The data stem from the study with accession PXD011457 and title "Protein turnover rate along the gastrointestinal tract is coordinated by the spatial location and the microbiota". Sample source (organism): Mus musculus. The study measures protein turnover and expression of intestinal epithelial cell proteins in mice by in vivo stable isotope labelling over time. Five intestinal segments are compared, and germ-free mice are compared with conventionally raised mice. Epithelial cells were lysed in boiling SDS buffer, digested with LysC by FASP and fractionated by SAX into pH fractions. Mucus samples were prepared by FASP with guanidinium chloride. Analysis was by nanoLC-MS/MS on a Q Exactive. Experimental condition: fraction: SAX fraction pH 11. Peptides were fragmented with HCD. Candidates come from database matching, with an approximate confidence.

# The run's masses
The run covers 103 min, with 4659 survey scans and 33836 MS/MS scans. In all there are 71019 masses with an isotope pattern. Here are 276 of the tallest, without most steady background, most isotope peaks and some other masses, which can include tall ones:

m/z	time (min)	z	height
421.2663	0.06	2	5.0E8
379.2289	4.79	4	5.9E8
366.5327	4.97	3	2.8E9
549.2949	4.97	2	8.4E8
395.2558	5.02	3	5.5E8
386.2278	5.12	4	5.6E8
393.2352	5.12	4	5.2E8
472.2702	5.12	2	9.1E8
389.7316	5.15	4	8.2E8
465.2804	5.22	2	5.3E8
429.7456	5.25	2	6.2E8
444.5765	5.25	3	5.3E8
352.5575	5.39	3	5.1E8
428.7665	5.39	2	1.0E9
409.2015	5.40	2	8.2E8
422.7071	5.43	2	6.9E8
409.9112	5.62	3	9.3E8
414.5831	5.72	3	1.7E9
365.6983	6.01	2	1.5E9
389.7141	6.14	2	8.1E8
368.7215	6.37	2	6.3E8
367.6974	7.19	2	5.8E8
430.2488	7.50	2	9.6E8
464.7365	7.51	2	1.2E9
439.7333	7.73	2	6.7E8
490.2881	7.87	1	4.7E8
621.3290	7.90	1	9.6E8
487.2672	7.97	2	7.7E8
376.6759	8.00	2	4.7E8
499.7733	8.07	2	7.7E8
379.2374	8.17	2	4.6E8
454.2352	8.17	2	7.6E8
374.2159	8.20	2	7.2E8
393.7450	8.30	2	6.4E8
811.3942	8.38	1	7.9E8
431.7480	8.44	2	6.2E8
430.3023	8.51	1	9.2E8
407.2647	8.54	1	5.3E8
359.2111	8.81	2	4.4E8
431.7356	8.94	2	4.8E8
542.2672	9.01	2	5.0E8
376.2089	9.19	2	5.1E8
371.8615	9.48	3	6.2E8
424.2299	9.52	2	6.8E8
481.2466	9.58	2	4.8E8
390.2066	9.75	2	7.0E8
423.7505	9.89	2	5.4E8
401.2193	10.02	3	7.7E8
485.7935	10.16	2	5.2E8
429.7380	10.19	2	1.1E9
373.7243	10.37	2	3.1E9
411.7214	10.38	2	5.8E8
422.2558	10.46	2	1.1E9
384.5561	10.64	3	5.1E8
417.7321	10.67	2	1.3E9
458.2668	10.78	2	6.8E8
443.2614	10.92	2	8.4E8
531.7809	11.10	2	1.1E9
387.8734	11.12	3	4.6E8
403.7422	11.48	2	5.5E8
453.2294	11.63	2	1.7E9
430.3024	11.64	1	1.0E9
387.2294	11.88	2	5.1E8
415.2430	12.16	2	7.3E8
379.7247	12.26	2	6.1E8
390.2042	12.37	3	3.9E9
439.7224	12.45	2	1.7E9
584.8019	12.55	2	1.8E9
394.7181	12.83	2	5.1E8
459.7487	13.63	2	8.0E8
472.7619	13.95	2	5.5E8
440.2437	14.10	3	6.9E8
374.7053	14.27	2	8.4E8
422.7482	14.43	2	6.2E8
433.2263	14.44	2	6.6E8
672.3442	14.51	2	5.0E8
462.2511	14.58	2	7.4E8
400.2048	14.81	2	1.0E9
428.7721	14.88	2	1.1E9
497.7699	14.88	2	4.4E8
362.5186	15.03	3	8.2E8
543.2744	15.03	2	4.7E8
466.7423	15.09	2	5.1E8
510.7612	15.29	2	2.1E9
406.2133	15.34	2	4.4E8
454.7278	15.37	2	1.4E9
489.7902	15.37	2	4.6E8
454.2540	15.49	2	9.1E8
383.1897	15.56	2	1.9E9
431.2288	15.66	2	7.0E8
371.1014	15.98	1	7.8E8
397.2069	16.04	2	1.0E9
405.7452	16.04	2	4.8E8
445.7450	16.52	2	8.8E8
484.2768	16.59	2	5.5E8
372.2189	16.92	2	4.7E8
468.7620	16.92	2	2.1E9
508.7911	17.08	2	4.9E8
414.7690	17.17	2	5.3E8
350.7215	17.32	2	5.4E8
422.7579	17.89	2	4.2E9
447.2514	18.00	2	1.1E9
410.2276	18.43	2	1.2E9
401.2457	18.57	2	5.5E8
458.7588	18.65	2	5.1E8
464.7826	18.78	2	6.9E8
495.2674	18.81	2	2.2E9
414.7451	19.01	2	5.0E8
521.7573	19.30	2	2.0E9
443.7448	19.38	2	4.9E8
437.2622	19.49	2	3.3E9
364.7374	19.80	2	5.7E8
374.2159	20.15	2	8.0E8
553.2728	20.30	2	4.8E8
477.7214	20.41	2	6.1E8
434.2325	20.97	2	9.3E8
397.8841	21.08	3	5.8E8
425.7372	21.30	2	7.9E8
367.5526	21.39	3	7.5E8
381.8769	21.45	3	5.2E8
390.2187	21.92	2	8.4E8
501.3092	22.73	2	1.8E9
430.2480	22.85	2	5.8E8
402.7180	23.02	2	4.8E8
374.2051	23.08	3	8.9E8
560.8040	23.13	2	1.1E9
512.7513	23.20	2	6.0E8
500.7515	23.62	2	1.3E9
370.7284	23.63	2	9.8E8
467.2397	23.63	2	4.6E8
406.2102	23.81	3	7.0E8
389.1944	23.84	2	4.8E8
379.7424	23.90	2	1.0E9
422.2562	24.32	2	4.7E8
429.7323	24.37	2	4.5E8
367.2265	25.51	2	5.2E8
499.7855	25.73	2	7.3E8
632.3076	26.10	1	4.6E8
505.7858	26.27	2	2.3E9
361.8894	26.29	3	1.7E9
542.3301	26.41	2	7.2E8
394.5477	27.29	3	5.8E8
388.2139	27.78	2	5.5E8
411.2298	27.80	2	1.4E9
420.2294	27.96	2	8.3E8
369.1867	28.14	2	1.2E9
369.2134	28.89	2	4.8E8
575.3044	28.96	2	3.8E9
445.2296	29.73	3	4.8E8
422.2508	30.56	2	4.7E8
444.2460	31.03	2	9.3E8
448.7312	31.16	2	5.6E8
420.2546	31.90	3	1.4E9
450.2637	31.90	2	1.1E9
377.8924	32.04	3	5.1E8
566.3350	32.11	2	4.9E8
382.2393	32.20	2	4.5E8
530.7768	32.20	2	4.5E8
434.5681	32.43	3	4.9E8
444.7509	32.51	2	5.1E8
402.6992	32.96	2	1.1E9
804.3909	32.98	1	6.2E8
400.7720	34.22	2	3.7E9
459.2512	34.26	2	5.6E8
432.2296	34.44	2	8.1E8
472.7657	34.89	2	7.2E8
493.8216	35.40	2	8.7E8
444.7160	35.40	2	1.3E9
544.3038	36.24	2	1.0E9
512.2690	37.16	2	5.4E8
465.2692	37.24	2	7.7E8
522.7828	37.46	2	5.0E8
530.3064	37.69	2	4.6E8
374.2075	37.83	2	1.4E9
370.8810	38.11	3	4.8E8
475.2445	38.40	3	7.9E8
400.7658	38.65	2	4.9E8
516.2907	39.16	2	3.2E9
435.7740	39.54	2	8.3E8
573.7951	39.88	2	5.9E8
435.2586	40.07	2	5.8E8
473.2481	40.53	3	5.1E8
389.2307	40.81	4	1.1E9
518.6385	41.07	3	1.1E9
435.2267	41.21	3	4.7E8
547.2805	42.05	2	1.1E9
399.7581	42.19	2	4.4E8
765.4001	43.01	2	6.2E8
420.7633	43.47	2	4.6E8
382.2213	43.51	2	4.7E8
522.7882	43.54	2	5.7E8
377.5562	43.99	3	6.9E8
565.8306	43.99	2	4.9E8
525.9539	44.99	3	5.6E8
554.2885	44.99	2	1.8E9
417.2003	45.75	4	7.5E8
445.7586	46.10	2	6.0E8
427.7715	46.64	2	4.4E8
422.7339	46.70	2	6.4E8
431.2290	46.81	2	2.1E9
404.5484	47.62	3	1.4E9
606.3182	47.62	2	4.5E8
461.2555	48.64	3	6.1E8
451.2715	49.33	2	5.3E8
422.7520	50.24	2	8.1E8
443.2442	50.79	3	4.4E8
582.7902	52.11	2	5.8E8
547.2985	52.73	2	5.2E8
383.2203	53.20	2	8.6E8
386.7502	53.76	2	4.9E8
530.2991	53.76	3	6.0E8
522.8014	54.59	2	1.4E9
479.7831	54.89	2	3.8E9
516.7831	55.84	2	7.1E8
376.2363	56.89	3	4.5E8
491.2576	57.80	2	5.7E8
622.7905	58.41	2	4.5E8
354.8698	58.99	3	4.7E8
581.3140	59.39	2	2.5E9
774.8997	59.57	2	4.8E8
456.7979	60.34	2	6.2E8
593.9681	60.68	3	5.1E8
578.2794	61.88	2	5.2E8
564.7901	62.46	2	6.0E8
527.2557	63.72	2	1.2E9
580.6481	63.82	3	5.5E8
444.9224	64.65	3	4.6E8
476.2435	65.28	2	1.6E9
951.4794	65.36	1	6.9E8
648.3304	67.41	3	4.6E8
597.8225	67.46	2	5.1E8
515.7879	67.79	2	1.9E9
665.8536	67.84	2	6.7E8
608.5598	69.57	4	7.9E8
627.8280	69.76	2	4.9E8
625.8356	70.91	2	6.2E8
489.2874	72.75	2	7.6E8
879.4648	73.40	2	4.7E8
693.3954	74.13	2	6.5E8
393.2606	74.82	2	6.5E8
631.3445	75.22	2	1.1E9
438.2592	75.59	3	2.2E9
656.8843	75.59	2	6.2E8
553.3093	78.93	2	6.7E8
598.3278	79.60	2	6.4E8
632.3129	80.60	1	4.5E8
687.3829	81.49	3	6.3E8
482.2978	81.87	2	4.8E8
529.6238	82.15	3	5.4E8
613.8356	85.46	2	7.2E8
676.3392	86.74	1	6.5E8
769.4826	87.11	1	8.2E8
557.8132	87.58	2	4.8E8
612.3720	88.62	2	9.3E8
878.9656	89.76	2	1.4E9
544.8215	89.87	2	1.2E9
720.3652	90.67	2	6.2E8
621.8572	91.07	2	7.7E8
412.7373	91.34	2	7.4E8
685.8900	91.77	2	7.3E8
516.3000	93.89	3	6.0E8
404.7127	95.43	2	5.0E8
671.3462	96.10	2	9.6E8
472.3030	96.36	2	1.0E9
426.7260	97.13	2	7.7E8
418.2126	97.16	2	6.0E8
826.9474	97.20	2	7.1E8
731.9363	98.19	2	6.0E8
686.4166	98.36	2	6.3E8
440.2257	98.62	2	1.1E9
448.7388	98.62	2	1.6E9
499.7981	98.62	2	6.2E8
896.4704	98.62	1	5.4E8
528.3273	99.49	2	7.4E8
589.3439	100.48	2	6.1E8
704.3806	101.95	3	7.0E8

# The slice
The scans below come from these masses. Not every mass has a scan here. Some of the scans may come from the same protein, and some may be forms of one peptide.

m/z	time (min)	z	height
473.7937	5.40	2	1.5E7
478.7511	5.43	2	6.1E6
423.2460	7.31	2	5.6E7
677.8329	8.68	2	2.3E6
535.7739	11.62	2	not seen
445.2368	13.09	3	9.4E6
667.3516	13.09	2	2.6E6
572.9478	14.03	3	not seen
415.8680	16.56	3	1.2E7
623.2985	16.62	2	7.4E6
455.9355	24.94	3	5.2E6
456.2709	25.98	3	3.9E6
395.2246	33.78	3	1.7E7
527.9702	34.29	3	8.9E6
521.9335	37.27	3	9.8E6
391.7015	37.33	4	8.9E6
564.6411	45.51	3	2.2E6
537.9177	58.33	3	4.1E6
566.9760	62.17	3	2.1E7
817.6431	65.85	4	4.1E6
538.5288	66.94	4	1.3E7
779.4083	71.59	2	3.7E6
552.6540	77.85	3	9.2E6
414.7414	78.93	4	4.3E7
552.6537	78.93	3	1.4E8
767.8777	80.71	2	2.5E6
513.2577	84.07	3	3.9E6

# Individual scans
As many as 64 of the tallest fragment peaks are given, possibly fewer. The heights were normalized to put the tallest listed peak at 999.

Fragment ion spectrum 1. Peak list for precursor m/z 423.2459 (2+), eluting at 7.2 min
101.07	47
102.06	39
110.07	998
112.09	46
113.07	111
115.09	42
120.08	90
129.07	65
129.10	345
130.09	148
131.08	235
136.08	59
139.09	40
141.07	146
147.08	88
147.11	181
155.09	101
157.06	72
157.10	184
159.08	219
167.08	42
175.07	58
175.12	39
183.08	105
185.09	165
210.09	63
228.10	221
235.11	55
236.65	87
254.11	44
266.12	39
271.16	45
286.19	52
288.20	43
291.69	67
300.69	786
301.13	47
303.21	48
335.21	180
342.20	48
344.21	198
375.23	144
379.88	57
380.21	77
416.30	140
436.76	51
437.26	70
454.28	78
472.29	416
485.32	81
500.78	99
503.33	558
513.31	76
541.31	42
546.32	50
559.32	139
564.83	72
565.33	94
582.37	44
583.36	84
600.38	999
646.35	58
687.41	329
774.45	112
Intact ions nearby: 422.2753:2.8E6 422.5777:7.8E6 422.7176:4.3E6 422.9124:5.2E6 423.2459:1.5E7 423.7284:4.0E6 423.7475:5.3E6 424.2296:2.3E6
Peak labels:
147.11 y(1)+ +K
303.21 y(2)+ +R
416.30 y(3)+ +L
503.33 y(4)+ +S
600.38 y(5)+ +P
300.69 y(5)++
687.41 y(6)+ +S
344.21 y(6)++
774.45 y(7)+ +S
159.08 b(2)+ +AS
129.10 y(1)-H2O+
130.09 y(1)-NH3+
286.19 y(2)-NH3+
485.32 y(4)-H2O+
582.37 y(5)-H2O+
583.36 y(5)-NH3+
291.69 y(5)-H2O++
335.21 y(6)-H2O++
141.07 b(2)-H2O+
228.10 b(3)-H2O+
131.08 a(2)+
147.08 internal SS-CO
157.06 internal SS-H2O
157.10 internal SP-CO
167.08 internal SP-H2O
175.07 internal SS
185.09 internal SP
454.28 internal PSLR
112.09 Imm-R-NH3
Peptide matches:
  ASSPSLRK [secure]
Protein: LIM domain and actin-binding protein 1 (Lima1, Q9ERG0)

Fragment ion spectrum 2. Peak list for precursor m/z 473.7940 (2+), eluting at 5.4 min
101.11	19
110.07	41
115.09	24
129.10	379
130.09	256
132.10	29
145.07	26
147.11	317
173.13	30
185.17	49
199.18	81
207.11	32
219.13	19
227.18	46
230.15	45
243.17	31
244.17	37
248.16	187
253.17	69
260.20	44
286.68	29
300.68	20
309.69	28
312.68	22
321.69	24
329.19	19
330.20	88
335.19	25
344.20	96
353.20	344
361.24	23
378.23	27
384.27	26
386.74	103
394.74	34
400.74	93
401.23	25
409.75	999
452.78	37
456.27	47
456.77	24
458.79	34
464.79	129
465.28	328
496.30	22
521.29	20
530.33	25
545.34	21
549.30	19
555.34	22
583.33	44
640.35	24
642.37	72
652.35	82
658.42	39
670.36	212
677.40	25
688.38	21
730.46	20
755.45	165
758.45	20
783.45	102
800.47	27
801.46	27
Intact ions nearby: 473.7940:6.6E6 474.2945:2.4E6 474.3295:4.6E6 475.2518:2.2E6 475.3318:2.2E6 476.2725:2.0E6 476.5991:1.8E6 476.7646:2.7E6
Peak labels:
147.11 y(1)+ +K
260.20 y(2)+ +L
521.29 y(5)+ +SSS
677.40 y(6)+ +R
300.68 b(5)++
344.20 b(6)++ +S
800.47 b(7)+ +L
400.74 b(7)++
129.10 y(1)-H2O+
130.09 y(1)-NH3+
243.17 y(2)-NH3+
330.20 y(3)-NH3+
253.17 b(2)-NH3+
496.30 b(4)-NH3+
248.16 b(4)-H2O++
583.33 b(5)-NH3+
670.36 b(6)-NH3+
335.19 b(6)-H2O++
783.45 b(7)-NH3+
464.79 precursor-H2O++
465.28 precursor-NH3++
101.11 Imm-K
Peptide matches:
  LRRSSSLK [secure]
Protein: LIM domain and actin-binding protein 1 (Lima1, Q9ERG0)

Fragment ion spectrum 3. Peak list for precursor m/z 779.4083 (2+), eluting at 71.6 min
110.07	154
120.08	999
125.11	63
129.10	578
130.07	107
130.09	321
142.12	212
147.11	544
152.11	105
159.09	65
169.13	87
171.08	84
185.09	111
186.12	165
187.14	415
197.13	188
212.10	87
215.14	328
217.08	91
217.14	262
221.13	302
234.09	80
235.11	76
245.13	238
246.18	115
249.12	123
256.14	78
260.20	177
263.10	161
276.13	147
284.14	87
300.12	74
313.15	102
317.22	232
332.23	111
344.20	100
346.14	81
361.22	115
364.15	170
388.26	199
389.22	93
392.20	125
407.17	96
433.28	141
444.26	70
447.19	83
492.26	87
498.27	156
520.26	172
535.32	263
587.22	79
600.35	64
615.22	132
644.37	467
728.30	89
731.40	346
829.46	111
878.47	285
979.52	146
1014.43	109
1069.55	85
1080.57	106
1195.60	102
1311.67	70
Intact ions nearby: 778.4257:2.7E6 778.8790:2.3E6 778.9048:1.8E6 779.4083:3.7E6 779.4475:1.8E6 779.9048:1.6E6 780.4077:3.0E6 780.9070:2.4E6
Peak labels: no assignments
Peptide matches: no reliable match
Seems to contain ions of: LTFDTTFSPNTGKK [z=2] - y(1)+ 147.11, b(2)+ 215.14, y(3)+ 332.23, y(4)+ 433.28, y(6)+ 644.37, y(7)+ 731.40, y(8)+ 878.47, y(9)+ 979.52, y(10)+ 1080.57, y(11)+ 1195.60

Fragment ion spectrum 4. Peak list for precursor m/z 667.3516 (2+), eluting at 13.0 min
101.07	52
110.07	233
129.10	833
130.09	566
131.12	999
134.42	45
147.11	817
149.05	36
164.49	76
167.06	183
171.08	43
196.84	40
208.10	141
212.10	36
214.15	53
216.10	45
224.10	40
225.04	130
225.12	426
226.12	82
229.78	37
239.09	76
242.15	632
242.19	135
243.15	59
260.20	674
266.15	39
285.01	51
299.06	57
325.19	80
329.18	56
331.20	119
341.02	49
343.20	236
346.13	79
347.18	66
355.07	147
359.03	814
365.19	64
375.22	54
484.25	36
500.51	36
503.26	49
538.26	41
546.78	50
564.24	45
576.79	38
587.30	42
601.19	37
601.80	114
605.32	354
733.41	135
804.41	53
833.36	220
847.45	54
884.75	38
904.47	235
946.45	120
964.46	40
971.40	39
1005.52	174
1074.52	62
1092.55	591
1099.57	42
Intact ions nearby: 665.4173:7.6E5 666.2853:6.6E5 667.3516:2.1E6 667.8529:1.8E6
Peak labels:
147.11 y(1)+ +K
260.20 y(2)+ +L
375.22 y(3)+ +D
605.32 y(5)+ +TE
733.41 y(6)+ +K
847.45 y(7)+ +N
904.47 y(8)+ +G
1005.52 y(9)+ +T
503.26 y(9)++
1092.55 y(10)+ +S
546.78 y(10)++
242.15 b(2)+ +LQ
329.18 b(3)+ +S
129.10 y(1)-H2O+
130.09 y(1)-NH3+
242.19 y(2)-H2O+
587.30 y(5)-H2O+
538.26 y(10)-NH3++
601.80 y(11)-H2O++
225.12 b(2)-NH3+
214.15 a(2)+
216.10 internal QS
243.15 internal NK
346.13 internal TED
101.07 Imm-Q
Peptide matches:
  LQSTGNKTEDLK [secure]
Protein: Zinc finger RNA-binding protein (Zfr, O88532)

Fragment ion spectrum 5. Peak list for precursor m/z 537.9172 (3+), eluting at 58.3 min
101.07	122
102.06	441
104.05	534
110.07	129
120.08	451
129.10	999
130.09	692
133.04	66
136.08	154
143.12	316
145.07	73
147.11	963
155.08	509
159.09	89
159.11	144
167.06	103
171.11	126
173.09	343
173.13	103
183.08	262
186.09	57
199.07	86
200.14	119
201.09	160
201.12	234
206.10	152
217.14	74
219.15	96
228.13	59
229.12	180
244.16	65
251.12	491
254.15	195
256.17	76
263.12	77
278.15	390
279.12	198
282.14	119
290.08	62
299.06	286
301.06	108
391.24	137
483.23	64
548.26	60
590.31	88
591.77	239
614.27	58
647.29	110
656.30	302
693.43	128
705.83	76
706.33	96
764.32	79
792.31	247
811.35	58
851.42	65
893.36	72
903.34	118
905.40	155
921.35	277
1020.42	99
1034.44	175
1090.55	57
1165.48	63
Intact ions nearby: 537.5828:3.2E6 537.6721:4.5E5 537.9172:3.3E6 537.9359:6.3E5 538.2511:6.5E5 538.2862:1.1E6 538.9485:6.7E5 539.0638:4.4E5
Peak labels:
147.11 y(1)+ +K
278.15 y(2)+ +M
391.24 y(3)+ +L
811.35 y(6)+ +MC[Carbamidomethyl]E
548.26 y(8)++ +QR
591.77 y(9)++ +S
656.30 y(10)++ +E
705.83 y(11)++ +V
201.09 b(2)+ +EA
129.10 y(1)-H2O+
130.09 y(1)-NH3+
647.29 y(10)-H2O++
183.08 b(2)-H2O+
282.14 b(3)-H2O+
102.06 a(1)+
173.09 a(2)+
101.07 Imm-Q
104.05 Imm-M
133.04 Imm-C(cam)
706.33 y(11)++ M+1
Peptide matches:
  EAVESQRMC[Carbamidomethyl]ELMK as its M+1 isotope [secure]
Protein: Alpha-taxilin (Txlna, Q6PAM1)

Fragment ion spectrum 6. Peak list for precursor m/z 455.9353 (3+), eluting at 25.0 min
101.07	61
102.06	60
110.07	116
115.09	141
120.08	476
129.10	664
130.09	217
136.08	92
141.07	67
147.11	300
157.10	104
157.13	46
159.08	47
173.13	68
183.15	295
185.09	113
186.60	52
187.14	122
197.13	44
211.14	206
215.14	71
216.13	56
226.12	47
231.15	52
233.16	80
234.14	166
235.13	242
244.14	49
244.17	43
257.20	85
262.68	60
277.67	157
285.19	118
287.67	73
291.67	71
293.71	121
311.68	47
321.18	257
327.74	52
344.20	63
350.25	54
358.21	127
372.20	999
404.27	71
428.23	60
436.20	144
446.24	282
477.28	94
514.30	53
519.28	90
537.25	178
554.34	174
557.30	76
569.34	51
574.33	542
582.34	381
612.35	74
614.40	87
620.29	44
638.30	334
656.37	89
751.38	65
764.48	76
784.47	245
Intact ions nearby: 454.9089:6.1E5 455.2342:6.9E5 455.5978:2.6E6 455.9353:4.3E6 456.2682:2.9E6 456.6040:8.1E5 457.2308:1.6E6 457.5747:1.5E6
Peak labels:
147.11 y(1)+ +K
477.28 y(4)+ +SSR
574.33 y(5)+ +P
287.67 y(5)++
784.47 y(7)+ +PI
244.14 b(2)+ +RS
372.20 b(3)+ +Q
186.60 b(3)++
235.13 b(4)++ +P
582.34 b(5)+ +L
291.67 b(5)++
129.10 y(1)-H2O+
130.09 y(1)-NH3+
557.30 y(5)-NH3+
344.20 a(3)+
554.34 a(5)+
428.23 internal PSSR
101.07 Imm-Q
Peptide matches:
  RSQPLPIPSSRK [secure]
Protein: Growth factor receptor-bound protein 7 (Grb7, Q03160)

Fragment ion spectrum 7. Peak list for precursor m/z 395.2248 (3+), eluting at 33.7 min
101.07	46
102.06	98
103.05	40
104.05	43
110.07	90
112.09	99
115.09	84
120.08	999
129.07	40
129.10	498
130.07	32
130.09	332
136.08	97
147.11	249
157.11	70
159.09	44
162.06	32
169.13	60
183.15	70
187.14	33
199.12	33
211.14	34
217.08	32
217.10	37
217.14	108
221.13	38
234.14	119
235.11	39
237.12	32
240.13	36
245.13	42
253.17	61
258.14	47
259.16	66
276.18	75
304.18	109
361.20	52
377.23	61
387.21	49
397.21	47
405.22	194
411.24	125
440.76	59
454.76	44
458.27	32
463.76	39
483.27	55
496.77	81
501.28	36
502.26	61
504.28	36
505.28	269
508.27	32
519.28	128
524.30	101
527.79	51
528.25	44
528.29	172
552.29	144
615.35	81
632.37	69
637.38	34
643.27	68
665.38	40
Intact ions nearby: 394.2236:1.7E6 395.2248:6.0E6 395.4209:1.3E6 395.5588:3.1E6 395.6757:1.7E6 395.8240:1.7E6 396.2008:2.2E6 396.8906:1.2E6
Peak labels:
147.11 y(1)+ +K
519.28 y(4)+ +RSE
632.37 y(5)+ +I
304.18 b(2)+ +RF
405.22 b(3)+ +T
552.29 b(4)+ +F
665.38 b(5)+ +I
411.24 b(6)++ +R
454.76 b(7)++ +S
129.10 y(1)-H2O+
130.09 y(1)-NH3+
258.14 y(2)-H2O+
501.28 y(4)-H2O+
502.26 y(4)-NH3+
615.35 y(5)-NH3+
505.28 y(8)-H2O++
387.21 b(3)-H2O+
276.18 a(2)+
377.23 a(3)+
524.30 a(4)+
637.38 a(5)+
217.08 internal SE
102.06 Imm-E
112.09 Imm-R-NH3
120.08 Imm-F
Peptide matches:
  RFTFIRSEK [secure]
Protein: Isoform 2 of Interleukin-1 receptor antagonist protein (Il1rn, P25085-2) (or a close relative)

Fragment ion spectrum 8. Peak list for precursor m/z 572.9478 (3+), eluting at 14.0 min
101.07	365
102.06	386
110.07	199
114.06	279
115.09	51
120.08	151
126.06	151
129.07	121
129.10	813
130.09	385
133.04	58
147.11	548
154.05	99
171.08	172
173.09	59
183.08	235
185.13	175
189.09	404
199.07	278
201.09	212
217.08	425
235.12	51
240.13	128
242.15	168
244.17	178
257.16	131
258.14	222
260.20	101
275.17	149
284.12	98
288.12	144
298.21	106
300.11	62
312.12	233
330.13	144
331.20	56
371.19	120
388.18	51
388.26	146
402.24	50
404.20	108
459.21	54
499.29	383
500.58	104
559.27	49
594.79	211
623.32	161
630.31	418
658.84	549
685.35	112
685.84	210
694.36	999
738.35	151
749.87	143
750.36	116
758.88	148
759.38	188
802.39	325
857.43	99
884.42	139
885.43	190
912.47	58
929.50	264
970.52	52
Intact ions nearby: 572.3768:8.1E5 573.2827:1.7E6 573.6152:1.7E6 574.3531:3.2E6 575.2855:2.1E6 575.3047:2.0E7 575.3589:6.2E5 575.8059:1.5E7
Peak labels:
147.11 y(1)+ +K
404.20 y(3)+ +PC[Carbamidomethyl]
929.50 y(8)+
623.32 y(10)++ +C[Carbamidomethyl]R
658.84 y(11)++ +A
694.36 y(12)++ +A
758.88 y(13)++ +E
802.39 y(14)++ +S
114.06 b(1)+ +[Acetyl]-A
201.09 b(2)+ +S
330.13 b(3)+ +E
129.10 y(1)-H2O+
130.09 y(1)-NH3+
912.47 y(8)-NH3+
685.35 y(12)-H2O++
685.84 y(12)-NH3++
749.87 y(13)-H2O++
750.36 y(13)-NH3++
183.08 b(2)-H2O+
312.12 b(3)-H2O+
173.09 a(2)+
189.09 internal SE-CO
199.07 internal SE-H2O
217.08 internal SE
288.12 internal SEA
388.18 internal AC[Carbamidomethyl]R
459.21 internal AAC[Carbamidomethyl]R
102.06 Imm-E
133.04 Imm-C(cam)
759.38 y(13)++ M+1
Peptide matches:
  [Acetyl]-ASEAAC[Carbamidomethyl]RPSGKRPC[Carbamidomethyl]K [secure]
Protein: Isoform 2 of Interleukin-1 receptor antagonist protein (Il1rn, P25085-2)

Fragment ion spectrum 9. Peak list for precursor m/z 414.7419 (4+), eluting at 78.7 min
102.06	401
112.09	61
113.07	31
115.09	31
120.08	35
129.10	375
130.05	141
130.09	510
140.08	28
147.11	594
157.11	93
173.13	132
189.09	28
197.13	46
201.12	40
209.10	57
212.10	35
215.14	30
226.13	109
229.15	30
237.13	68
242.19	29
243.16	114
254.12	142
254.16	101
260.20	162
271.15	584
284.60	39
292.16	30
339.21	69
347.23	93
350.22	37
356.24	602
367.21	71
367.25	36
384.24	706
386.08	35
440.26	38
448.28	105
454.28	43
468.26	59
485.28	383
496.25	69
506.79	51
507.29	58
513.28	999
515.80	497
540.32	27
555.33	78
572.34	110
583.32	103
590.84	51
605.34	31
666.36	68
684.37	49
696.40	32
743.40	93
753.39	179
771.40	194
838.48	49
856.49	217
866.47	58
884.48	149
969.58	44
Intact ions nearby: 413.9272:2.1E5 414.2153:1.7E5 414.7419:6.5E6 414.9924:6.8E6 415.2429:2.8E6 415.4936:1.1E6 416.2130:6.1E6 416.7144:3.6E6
Peak labels:
147.11 y(1)+ +K
260.20 y(2)+ +I
347.23 y(3)+ +S
448.28 y(4)+ +T
515.80 y(9)++
572.34 y(10)++ +L
271.15 b(2)+ +RN
384.24 b(3)+ +L
513.28 b(4)+ +E
440.26 b(7)++ +LPR
540.32 b(9)++ +LS
129.10 y(1)-H2O+
130.09 y(1)-NH3+
242.19 y(2)-H2O+
506.79 y(9)-H2O++
507.29 y(9)-NH3++
254.12 b(2)-NH3+
367.21 b(3)-NH3+
496.25 b(4)-NH3+
243.16 a(2)+
356.24 a(3)+
485.28 a(4)+
173.13 internal LS-CO
189.09 internal TS
201.12 internal LS
254.16 internal PR
367.25 internal LPR
454.28 internal PRLS
583.32 internal PRLSE
684.37 internal PRLSET
102.06 Imm-E
112.09 Imm-R-NH3
Peptide matches:
  RNLELPRLSETSIK [secure]
Protein: LIM domain and actin-binding protein 1 (Lima1, Q9ERG0)

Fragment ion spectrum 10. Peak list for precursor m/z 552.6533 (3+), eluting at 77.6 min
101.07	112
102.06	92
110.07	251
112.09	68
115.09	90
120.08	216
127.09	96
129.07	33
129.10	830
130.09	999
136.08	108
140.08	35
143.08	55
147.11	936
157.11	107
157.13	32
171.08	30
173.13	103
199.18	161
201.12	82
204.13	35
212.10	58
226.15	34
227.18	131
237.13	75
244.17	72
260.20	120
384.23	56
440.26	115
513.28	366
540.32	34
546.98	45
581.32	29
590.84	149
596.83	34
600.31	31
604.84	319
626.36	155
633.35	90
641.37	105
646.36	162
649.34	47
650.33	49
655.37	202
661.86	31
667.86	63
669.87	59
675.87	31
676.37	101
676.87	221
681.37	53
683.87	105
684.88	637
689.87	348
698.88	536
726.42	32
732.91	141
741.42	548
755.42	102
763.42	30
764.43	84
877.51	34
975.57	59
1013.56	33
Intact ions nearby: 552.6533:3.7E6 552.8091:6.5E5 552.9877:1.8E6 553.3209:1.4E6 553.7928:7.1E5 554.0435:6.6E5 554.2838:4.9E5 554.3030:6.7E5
The same neutral mass as scan 9, in a different charge state. Recurring here: scan 9's b(3)+, b(4)+, b(7)++, b(9)++, y(1)+ and y(2)+.
Peak labels:
147.11 y(1)+ +K
260.20 y(2)+ +I
384.23 b(3)+ +RNL
513.28 b(4)+ +E
626.36 b(5)+ +L
440.26 b(7)++ +PR
540.32 b(9)++ +LS
604.84 b(10)++ +E
655.37 b(11)++ +T
698.88 b(12)++ +S
755.42 b(13)++ +I
129.10 y(1)-H2O+
130.09 y(1)-NH3+
1013.56 y(9)-NH3+
741.42 y(13)-H2O++
975.57 b(8)-NH3+
646.36 b(11)-H2O++
689.87 b(12)-H2O++
546.98 precursor-NH3+++
173.13 internal LS-CO
201.12 internal LS
102.06 Imm-E
112.09 Imm-R-NH3
Peptide matches:
  RNLELPRLSETSIK [secure]
Protein: LIM domain and actin-binding protein 1 (Lima1, Q9ERG0)

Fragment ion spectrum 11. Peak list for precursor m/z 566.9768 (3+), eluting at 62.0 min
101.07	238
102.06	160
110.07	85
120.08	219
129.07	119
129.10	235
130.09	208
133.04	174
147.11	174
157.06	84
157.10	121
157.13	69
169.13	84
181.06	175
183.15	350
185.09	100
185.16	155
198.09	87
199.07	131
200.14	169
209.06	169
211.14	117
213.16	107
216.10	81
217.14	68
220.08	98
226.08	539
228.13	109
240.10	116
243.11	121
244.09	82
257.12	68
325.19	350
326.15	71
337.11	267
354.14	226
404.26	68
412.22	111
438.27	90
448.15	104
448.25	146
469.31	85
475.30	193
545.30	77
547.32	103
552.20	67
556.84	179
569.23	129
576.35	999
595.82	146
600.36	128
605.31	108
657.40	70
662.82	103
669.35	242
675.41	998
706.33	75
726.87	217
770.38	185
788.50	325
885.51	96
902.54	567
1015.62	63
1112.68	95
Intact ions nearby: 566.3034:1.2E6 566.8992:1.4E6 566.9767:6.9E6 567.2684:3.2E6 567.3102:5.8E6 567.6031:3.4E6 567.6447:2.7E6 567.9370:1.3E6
Peak labels:
147.11 y(1)+ +K
404.26 y(3)+ +RT
475.30 y(4)+ +A
576.35 y(5)+ +T
675.41 y(6)+ +V
788.50 y(7)+ +I
902.54 y(8)+ +N
1015.62 y(9)+ +I
1112.68 y(10)+ +P
556.84 y(10)++
600.36 y(11)++ +S
244.09 b(2)+ +EN
129.10 y(1)-H2O+
130.09 y(1)-NH3+
657.40 y(6)-H2O+
885.51 y(8)-NH3+
226.08 b(2)-H2O+
354.14 b(3)-H2O+
569.23 b(5)-H2O+
102.06 a(1)+
216.10 a(2)+
157.10 internal SP-CO
183.15 internal PI-CO
185.09 internal SP
185.16 internal IV-CO
200.14 internal IN-CO
211.14 internal PI
213.16 internal IV
228.13 internal IN
243.11 internal NQ
257.12 internal QQ
325.19 internal PIN
412.22 internal SPIN
438.27 internal PINI
101.07 Imm-Q
Peptide matches:
  ENQQSPINIVTARTK [secure]
Protein: Carbonic anhydrase 4 (Ca4, Q64444)

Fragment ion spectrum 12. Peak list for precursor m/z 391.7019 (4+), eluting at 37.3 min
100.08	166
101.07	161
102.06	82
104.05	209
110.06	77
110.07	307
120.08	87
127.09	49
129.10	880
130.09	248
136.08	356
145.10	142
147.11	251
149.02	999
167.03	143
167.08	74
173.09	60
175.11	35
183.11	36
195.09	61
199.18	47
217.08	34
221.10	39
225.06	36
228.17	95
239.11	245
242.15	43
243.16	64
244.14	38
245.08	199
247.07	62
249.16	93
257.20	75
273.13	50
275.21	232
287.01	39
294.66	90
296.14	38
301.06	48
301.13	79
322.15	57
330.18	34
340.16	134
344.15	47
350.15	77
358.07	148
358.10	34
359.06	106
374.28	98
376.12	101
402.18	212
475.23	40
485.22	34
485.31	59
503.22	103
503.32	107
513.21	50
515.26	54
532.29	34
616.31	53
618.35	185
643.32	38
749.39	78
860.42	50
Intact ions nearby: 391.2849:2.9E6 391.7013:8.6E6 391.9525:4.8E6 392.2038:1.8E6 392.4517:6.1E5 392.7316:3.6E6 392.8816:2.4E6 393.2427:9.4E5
Peak labels:
147.11 y(1)+ +K
275.21 y(2)+ +K
374.28 y(3)+ +V
503.32 y(4)+ +E
618.35 y(5)+ +D
749.39 y(6)+ +M
173.09 b(2)+ +AT
129.10 y(1)-H2O+
130.09 y(1)-NH3+
257.20 y(2)-H2O+
485.31 y(4)-H2O+
243.16 y(4)-H2O++
860.42 y(7)-NH3+
145.10 a(2)+
322.15 internal TTH-H2O
340.16 internal TTH
344.15 internal DEV
358.10 internal MDE-H2O
376.12 internal MDE
402.18 internal THY
503.22 internal TTHY
515.26 internal THYL
101.07 Imm-Q
102.06 Imm-E
104.05 Imm-M
110.07 Imm-H
136.08 Imm-Y
Peptide matches:
  ATTHYLQMDEVKK [secure]
Protein: Interferon-induced very large GTPase 1 (Gvin1, Q80SU7)

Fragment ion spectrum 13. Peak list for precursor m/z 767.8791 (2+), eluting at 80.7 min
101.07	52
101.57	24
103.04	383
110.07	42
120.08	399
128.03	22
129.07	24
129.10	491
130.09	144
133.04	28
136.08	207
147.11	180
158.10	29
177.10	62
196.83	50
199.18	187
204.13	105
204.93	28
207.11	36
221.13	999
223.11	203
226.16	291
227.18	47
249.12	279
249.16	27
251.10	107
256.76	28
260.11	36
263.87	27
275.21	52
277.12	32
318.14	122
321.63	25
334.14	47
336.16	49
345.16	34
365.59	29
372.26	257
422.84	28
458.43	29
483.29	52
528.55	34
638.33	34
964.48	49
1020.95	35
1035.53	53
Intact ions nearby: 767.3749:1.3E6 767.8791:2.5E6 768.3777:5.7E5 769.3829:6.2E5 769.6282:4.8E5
Peak labels:
147.11 y(1)+ +K
275.21 y(2)+ +K
372.26 y(3)+ +P
964.48 y(8)+
1035.53 y(9)+ +A
249.12 b(2)+ +TF
336.16 b(3)+ +S
129.10 y(1)-H2O+
130.09 y(1)-NH3+
483.29 y(4)-NH3+
318.14 b(3)-H2O+
221.13 a(2)+
129.07 internal AG
223.11 internal SY-CO
226.16 internal PK
251.10 internal SY
260.11 internal MQ
277.12 internal FE
334.14 internal GFE
101.07 Imm-Q
120.08 Imm-F
136.08 Imm-Y
Peptide matches:
  TFSYAGFEMQPKK as its M+1 isotope [secure]
Protein: T-complex protein 1 subunit eta (Cct7, P80313)

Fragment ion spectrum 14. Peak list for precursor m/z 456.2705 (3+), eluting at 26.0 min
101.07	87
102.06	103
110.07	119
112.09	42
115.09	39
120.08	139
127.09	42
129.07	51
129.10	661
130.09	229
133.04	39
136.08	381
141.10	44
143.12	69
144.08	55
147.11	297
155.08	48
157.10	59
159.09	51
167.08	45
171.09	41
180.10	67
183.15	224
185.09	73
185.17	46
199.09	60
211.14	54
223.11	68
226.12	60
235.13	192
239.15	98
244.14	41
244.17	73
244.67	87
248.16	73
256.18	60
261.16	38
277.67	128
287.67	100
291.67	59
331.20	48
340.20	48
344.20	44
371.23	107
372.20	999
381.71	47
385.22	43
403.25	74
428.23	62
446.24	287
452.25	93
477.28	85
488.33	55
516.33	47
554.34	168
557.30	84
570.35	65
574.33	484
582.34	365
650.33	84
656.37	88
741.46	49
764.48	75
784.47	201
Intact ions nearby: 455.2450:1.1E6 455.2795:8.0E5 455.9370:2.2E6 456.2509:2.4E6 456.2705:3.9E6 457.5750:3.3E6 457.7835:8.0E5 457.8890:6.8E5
Peak labels:
147.11 y(1)+ +K
477.28 y(4)+ +SSR
574.33 y(5)+ +P
287.67 y(5)++
784.47 y(7)+ +PI
244.14 b(2)+ +RS
372.20 b(3)+ +Q
235.13 b(4)++ +P
582.34 b(5)+ +L
291.67 b(5)++
340.20 b(6)++ +P
129.10 y(1)-H2O+
130.09 y(1)-NH3+
557.30 y(5)-NH3+
554.34 a(5)+
157.10 internal PS-CO
167.08 internal PS-H2O
183.15 internal PL-CO
185.09 internal PS
211.14 internal PL
226.12 internal QP
428.23 internal PSSR
101.07 Imm-Q
112.09 Imm-R-NH3
Peptide matches:
  RSQPLPIPSSRK as its M+1 isotope [secure]
Protein: Growth factor receptor-bound protein 7 (Grb7, Q03160)

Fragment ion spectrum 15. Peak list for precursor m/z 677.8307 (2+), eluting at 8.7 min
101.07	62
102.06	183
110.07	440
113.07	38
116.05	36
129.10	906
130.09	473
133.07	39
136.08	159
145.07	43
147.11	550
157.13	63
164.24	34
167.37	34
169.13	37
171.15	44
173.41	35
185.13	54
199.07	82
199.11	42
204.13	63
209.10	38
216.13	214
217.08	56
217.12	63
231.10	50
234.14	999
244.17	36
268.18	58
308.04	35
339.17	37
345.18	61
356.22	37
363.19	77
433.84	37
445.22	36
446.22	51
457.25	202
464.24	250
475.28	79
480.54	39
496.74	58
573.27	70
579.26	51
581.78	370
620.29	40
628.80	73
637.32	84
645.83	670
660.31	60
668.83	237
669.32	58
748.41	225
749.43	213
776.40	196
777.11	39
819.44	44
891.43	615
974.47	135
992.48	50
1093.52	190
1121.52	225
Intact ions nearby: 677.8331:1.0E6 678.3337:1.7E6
Peak labels:
147.11 y(1)+ +K
234.14 y(2)+ +S
363.19 y(3)+ +E
464.24 y(4)+ +T
579.26 y(5)+ +D
457.25 b(4)+
339.17 b(6)++ +GY
776.40 b(7)+ +V
891.43 b(8)+ +D
446.22 b(8)++
992.48 b(9)+ +T
496.74 b(9)++
1121.52 b(10)+ +E
129.10 y(1)-H2O+
130.09 y(1)-NH3+
216.13 y(2)-H2O+
217.12 y(2)-NH3+
345.18 y(3)-H2O+
268.18 b(2)-NH3+
660.31 b(6)-NH3+
974.47 b(9)-H2O+
748.41 a(7)+
1093.52 a(10)+
668.83 precursor-H2O++
669.32 precursor-NH3++
199.07 internal DT-H2O
217.08 internal DT
231.10 internal TE
102.06 Imm-E
136.08 Imm-Y
Peptide matches:
  KRGDGYVDTESK [secure]
Protein: Selenoprotein W (Selenow, P63300)

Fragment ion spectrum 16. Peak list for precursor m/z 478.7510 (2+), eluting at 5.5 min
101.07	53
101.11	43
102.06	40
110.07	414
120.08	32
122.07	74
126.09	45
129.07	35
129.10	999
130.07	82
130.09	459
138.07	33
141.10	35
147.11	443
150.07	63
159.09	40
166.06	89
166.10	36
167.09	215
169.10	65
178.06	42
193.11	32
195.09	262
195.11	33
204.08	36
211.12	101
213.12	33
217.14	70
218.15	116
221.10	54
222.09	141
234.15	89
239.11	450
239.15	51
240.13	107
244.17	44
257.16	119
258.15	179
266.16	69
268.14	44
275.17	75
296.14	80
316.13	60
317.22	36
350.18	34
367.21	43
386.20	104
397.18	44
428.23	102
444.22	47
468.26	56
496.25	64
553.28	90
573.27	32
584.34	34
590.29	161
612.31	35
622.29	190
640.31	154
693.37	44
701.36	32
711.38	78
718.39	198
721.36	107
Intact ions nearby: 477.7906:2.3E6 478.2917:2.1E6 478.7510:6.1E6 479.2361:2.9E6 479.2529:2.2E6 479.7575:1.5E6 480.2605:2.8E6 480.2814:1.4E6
Peak labels:
147.11 y(1)+ +K
275.17 y(2)+ +Q
590.29 y(4)+ +WE
718.39 y(5)+ +K
428.23 y(6)++ +H
239.11 b(2)+ +TH
367.21 b(3)+ +K
129.10 y(1)-H2O+
130.09 y(1)-NH3+
257.16 y(2)-H2O+
258.15 y(2)-NH3+
386.20 y(3)-H2O+
573.27 y(4)-NH3+
701.36 y(5)-NH3+
221.10 b(2)-H2O+
350.18 b(3)-NH3+
268.14 b(4)-H2O++
397.18 b(6)-NH3++
211.12 a(2)+
266.16 internal HK
316.13 internal WE
444.22 internal KWE
101.07 Imm-Q
101.11 Imm-K
102.06 Imm-E
110.07 Imm-H
159.09 Imm-W
Peptide matches:
  THKWEQK [secure]
Protein: LIM domain and actin-binding protein 1 (Lima1, Q9ERG0)

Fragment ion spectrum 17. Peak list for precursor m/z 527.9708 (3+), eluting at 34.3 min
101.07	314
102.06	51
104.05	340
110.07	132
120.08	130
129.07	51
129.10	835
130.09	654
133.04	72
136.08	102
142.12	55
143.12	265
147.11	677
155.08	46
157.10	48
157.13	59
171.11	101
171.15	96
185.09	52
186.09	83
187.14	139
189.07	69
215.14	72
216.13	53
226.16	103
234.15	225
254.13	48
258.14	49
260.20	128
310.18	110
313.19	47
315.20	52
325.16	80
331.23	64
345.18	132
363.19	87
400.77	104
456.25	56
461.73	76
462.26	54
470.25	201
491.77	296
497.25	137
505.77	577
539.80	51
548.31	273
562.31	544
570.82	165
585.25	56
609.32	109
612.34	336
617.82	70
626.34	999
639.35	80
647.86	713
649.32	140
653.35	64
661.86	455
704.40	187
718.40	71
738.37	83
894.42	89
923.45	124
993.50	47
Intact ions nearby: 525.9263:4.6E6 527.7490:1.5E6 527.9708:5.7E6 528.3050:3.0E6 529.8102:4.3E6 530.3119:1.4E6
Peak labels:
147.11 y(1)+ +K
260.20 y(2)+ +L
331.23 y(3)+ +A
470.25 b(8)++
505.77 b(9)++ +A
562.31 b(10)++ +L
626.34 b(11)++ +Q
661.86 b(12)++ +A
718.40 b(13)++ +L
129.10 y(1)-H2O+
130.09 y(1)-NH3+
254.13 b(2)-NH3+
461.73 b(8)-NH3++
993.50 b(9)-NH3+
497.25 b(9)-NH3++
617.82 b(11)-NH3++
653.35 b(12)-NH3++
129.07 internal AG
186.09 internal GQ
313.19 internal QAL
101.07 Imm-Q
Peptide matches:
  NRQRQAGQALQALK [probable]
Protein: Interferon-induced very large GTPase 1 (Gvin1, Q80SU7)

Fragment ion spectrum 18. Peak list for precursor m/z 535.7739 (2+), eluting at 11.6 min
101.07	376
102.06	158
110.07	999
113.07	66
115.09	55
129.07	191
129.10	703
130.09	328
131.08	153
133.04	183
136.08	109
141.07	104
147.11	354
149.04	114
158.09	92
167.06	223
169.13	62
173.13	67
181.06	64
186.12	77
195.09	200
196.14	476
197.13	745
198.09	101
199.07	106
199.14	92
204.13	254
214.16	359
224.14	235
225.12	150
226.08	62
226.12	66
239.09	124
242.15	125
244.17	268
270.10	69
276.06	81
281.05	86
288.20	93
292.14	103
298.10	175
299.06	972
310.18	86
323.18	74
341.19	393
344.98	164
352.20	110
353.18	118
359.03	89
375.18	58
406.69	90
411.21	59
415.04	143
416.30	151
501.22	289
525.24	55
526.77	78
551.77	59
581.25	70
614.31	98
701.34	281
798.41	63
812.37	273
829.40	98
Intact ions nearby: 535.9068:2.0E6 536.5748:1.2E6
Peak labels:
147.11 y(1)+ +K
204.13 y(2)+ +G
341.19 y(3)+ +H
501.22 y(4)+ +C[Carbamidomethyl]
614.31 y(5)+ +L
701.34 y(6)+ +S
829.40 y(7)+ +Q
242.15 b(2)+ +QL
129.10 y(1)-H2O+
130.09 y(1)-NH3+
186.12 y(2)-H2O+
323.18 y(3)-H2O+
812.37 y(7)-NH3+
406.69 y(7)-NH3++
224.14 b(2)-H2O+
225.12 b(2)-NH3+
352.20 b(3)-H2O+
353.18 b(3)-NH3+
101.07 a(1)+
214.16 a(2)+
526.77 precursor-H2O++
195.09 internal HG
270.10 internal C[Carbamidomethyl]H-CO
298.10 internal C[Carbamidomethyl]H
110.07 Imm-H
133.04 Imm-C(cam)
Peptide matches:
  QLQSLC[Carbamidomethyl]HGK [secure]
Protein: Interferon-induced very large GTPase 1 (Gvin1, Q80SU7)

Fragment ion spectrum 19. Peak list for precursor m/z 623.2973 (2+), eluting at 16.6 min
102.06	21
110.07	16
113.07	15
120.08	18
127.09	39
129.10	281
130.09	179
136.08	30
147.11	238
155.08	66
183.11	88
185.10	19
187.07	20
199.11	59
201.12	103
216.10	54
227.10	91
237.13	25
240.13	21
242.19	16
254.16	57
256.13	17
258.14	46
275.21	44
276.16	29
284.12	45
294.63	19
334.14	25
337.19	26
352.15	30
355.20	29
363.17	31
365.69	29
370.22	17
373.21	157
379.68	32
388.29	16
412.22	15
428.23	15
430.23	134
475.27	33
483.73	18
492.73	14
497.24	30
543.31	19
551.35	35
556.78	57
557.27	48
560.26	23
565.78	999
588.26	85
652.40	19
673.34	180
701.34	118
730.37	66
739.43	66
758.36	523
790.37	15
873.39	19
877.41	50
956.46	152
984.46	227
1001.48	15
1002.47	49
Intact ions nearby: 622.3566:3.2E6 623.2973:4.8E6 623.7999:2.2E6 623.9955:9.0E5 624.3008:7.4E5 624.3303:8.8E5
Peak labels:
147.11 y(1)+ +K
276.16 y(2)+ +E
373.21 y(3)+ +P
430.23 y(4)+ +G
543.31 y(5)+ +L
790.37 y(7)+ +SC[Carbamidomethyl]
877.41 y(8)+ +S
565.78 y(10)++ +PR
873.39 b(8)+
129.10 y(1)-H2O+
130.09 y(1)-NH3+
258.14 y(2)-H2O+
355.20 y(3)-H2O+
412.22 y(4)-H2O+
556.78 y(10)-H2O++
557.27 y(10)-NH3++
127.09 internal GP-CO
155.08 internal GP
199.11 internal PE-CO
227.10 internal PE
254.16 internal PR
284.12 internal GPE
428.23 internal PRSS
588.26 internal PRSSC[Carbamidomethyl]
701.34 internal PRSSC[Carbamidomethyl]L
102.06 Imm-E
Peptide matches:
  DPRSSC[Carbamidomethyl]LGPEK [secure]
Protein: Carbonic anhydrase 4 (Ca4, Q64444)

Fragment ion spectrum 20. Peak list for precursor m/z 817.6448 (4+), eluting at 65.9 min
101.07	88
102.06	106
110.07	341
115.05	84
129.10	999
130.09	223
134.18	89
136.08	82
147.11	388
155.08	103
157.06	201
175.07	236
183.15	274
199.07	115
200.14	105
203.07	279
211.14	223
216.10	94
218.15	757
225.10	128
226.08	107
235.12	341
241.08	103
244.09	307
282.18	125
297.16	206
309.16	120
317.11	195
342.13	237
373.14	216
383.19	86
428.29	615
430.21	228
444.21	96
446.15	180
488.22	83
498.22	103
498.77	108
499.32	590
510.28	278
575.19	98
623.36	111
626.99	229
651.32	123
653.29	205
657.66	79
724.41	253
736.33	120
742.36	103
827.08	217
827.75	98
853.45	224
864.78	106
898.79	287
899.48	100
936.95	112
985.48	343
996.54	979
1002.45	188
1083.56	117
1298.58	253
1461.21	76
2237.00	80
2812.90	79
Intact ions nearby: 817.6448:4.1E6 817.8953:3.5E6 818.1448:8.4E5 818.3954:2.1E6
Peak labels:
147.11 y(1)+ +K
218.15 y(2)+ +A
428.29 y(4)+ +PI
499.32 y(5)+ +A
899.48 y(9)+
996.54 y(10)+ +P
498.77 y(10)++
1083.56 y(11)+ +S
936.95 y(19)++
985.48 y(20)++ +P
827.08 y(25)+++
864.78 y(26)+++ +L
203.07 b(2)+ +SD
317.11 b(3)+ +N
446.15 b(4)+ +E
575.19 b(5)+ +E
1002.45 b(9)+
1298.58 b(12)+ +PAQ
129.10 y(1)-H2O+
130.09 y(1)-NH3+
200.14 y(2)-H2O+
175.07 a(2)+
155.08 internal PG
183.15 internal PI-CO
211.14 internal PI
216.10 internal NE-CO
225.10 internal HS
226.08 internal NE-H2O
235.12 internal PH
244.09 internal NE
282.18 internal API
297.16 internal PAQ
309.16 internal PPN
373.14 internal NEE
383.19 internal PGVE
498.22 internal PGVED
101.07 Imm-Q
102.06 Imm-E
110.07 Imm-H
Peptide matches:
  SDNEETLGRPAQPPNAGESPHSPGVEDAPIAK [secure]
Protein: LIM domain and actin-binding protein 1 (Lima1, Q9ERG0)

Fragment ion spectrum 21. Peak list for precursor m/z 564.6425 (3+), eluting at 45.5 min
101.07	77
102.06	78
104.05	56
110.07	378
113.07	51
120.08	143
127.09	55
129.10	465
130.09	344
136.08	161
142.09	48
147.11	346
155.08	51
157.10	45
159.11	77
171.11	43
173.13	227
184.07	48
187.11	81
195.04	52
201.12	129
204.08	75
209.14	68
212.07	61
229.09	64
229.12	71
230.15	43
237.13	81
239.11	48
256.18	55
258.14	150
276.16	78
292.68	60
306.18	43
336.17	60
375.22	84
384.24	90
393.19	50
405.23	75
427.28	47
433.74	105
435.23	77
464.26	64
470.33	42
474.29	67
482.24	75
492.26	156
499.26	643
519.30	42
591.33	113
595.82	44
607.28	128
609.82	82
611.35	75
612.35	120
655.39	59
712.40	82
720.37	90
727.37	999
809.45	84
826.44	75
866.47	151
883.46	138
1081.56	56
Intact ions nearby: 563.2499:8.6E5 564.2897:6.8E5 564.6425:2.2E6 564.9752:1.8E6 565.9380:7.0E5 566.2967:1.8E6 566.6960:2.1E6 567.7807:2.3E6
Peak labels:
147.11 y(1)+ +K
276.16 y(2)+ +E
375.22 y(3)+ +V
474.29 y(4)+ +V
611.35 y(5)+ +H
306.18 y(5)++
712.40 y(6)+ +T
809.45 y(7)+ +P
405.23 y(7)++
866.47 y(8)+ +G
433.74 y(8)++
256.18 b(2)+ +RV
384.24 b(3)+ +Q
499.26 b(4)+ +D
612.35 b(5)+ +I
727.37 b(6)+ +D
826.44 b(7)+ +V
883.46 b(8)+ +G
1081.56 b(10)+ +PT
609.82 b(11)++ +H
129.10 y(1)-H2O+
130.09 y(1)-NH3+
258.14 y(2)-H2O+
120.08 b(2)-NH3++
482.24 b(4)-NH3+
127.09 internal GP-CO
155.08 internal GP
157.10 internal VG
201.12 internal DI-CO
209.14 internal HV-CO
229.12 internal DI
237.13 internal HV
239.11 internal TH
336.17 internal PTH
393.19 internal GPTH
435.23 internal PTHV
101.07 Imm-Q
102.06 Imm-E
110.07 Imm-H
Peptide matches:
  RVQDIDVGPTHVVEK [secure]
Protein: Vacuolar protein sorting 13D (Vps13d, B1ART2)

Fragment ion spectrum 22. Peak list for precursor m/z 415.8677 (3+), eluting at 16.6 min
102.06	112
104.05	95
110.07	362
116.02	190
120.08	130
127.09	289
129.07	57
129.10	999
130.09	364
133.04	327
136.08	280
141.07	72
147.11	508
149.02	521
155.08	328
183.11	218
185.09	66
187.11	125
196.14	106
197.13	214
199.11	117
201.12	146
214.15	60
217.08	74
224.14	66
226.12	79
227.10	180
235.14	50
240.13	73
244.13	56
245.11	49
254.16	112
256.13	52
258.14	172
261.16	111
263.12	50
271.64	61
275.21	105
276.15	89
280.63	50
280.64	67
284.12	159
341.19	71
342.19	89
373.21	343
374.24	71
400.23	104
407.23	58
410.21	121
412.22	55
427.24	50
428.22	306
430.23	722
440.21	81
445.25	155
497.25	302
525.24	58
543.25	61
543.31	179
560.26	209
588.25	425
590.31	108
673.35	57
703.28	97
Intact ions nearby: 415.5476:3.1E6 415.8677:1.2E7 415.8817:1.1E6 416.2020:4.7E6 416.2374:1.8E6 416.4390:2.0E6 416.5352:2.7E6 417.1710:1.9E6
Same neutral mass as scan 19, in a different charge state and at about the same time. Recurring here: that scan's y(1)+, y(2)+, y(3)+, y(4)+ and y(5)+.
Peak labels:
147.11 y(1)+ +K
276.15 y(2)+ +E
373.21 y(3)+ +P
187.11 y(3)++
430.23 y(4)+ +G
543.31 y(5)+ +L
543.25 b(5)+
703.28 b(6)+ +C[Carbamidomethyl]
129.10 y(1)-H2O+
130.09 y(1)-NH3+
258.14 y(2)-H2O+
412.22 y(4)-H2O+
525.24 b(5)-H2O+
263.12 b(5)-H2O++
185.09 a(2)+
341.19 a(3)+
284.12 internal GPE
428.22 internal PRSS
588.25 internal PRSSC[Carbamidomethyl]
102.06 Imm-E
133.04 Imm-C(cam)
Peptide matches:
  DPRSSC[Carbamidomethyl]LGPEK [secure]
Protein: Carbonic anhydrase 4 (Ca4, Q64444)

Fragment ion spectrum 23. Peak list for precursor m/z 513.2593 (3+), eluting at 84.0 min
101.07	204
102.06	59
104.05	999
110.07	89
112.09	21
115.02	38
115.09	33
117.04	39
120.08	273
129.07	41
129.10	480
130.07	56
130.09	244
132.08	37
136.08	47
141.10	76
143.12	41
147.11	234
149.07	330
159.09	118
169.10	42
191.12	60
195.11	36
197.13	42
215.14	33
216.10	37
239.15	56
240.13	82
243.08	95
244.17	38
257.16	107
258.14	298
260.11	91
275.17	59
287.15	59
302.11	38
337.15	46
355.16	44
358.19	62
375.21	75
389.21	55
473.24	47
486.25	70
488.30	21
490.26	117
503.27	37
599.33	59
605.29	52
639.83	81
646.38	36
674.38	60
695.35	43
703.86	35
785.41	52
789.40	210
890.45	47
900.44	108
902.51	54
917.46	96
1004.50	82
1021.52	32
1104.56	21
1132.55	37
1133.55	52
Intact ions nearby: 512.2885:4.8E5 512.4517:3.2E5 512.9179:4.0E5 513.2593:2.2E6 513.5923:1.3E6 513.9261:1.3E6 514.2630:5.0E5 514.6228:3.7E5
Peak labels:
147.11 y(1)+ +K
275.17 y(2)+ +Q
389.21 y(3)+ +N
195.11 y(3)++
490.26 y(4)+ +T
605.29 y(5)+ +D
639.83 y(10)++
703.86 y(11)++ +Q
260.11 b(2)+ +MQ
129.10 y(1)-H2O+
130.09 y(1)-NH3+
257.16 y(2)-H2O+
258.14 y(2)-NH3+
473.24 y(4)-NH3+
695.35 y(11)-NH3++
243.08 b(2)-NH3+
216.10 internal TN
302.11 internal WD
375.21 internal AFR
488.30 internal AFRI
503.27 internal QAFR
101.07 Imm-Q
104.05 Imm-M
112.09 Imm-R-NH3
120.08 Imm-F
159.09 Imm-W
Peptide matches:
  MQAFRIWDTNQK [secure]
Protein: Isoform 2 of Interleukin-1 receptor antagonist protein (Il1rn, P25085-2) (or a close relative)

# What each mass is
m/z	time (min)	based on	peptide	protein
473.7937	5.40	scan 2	LRRSSSLK	Lima1
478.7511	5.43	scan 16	THKWEQK	Lima1
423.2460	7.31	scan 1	ASSPSLRK	Lima1
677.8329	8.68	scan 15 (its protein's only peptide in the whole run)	KRGDGYVDTESK	Selenow (rests on one peptide)
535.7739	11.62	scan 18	QLQSLC[Carbamidomethyl]HGK	Gvin1
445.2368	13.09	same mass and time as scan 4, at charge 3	LQSTGNKTEDLK	Zfr
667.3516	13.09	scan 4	LQSTGNKTEDLK	Zfr
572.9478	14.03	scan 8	[Acetyl]-ASEAAC[Carbamidomethyl]RPSGKRPC[Carbamidomethyl]K	Il1rn
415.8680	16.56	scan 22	DPRSSC[Carbamidomethyl]LGPEK	Ca4
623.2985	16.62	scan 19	DPRSSC[Carbamidomethyl]LGPEK	Ca4
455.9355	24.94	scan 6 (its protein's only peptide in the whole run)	RSQPLPIPSSRK	Grb7 (rests on one peptide)
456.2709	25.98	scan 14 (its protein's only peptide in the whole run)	RSQPLPIPSSRK as its M+1 isotope	Grb7 (rests on one peptide)
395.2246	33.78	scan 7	RFTFIRSEK	Il1rn (or a close relative)
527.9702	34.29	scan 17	NRQRQAGQALQALK	Gvin1
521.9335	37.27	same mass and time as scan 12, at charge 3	ATTHYLQMDEVKK	Gvin1
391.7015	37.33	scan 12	ATTHYLQMDEVKK	Gvin1
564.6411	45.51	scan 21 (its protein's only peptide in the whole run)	RVQDIDVGPTHVVEK	Vps13d (rests on one peptide)
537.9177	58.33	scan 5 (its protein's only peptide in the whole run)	EAVESQRMC[Carbamidomethyl]ELMK as its M+1 isotope	Txlna (rests on one peptide)
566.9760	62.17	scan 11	ENQQSPINIVTARTK	Ca4
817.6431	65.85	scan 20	SDNEETLGRPAQPPNAGESPHSPGVEDAPIAK	Lima1
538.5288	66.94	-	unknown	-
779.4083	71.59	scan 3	unknown	-
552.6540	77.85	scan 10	RNLELPRLSETSIK	Lima1
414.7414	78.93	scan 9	RNLELPRLSETSIK	Lima1
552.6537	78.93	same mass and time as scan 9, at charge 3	RNLELPRLSETSIK	Lima1
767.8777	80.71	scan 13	TFSYAGFEMQPKK as its M+1 isotope	Cct7
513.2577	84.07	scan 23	MQAFRIWDTNQK	Il1rn (or a close relative)

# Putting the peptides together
- Scans 1, 2, 9, 10, 16 and 20: 5 peptides of LIM domain and actin-binding protein 1 (Lima1, Q9ERG0). These scans cover residues 255-268, 298-304, 467-498, 576-583 and 605-612 of its 753 residues.
- Scans 7, 8 and 23: 3 peptides of Isoform 2 of Interleukin-1 receptor antagonist protein (Il1rn, P25085-2). These scans cover residues 2-28 and 104-112 of its 159 residues. 2 of the peptides could also come from a close relative.
- Scans 11, 19 and 22: 2 peptides of Carbonic anhydrase 4 (Ca4, Q64444). These scans cover residues 30-40 and 47-61 of its 305 residues.
- Scans 12, 17 and 18: 3 peptides of Interferon-induced very large GTPase 1 (Gvin1, Q80SU7). These scans cover residues 100-113 and 822-843 of its 2427 residues.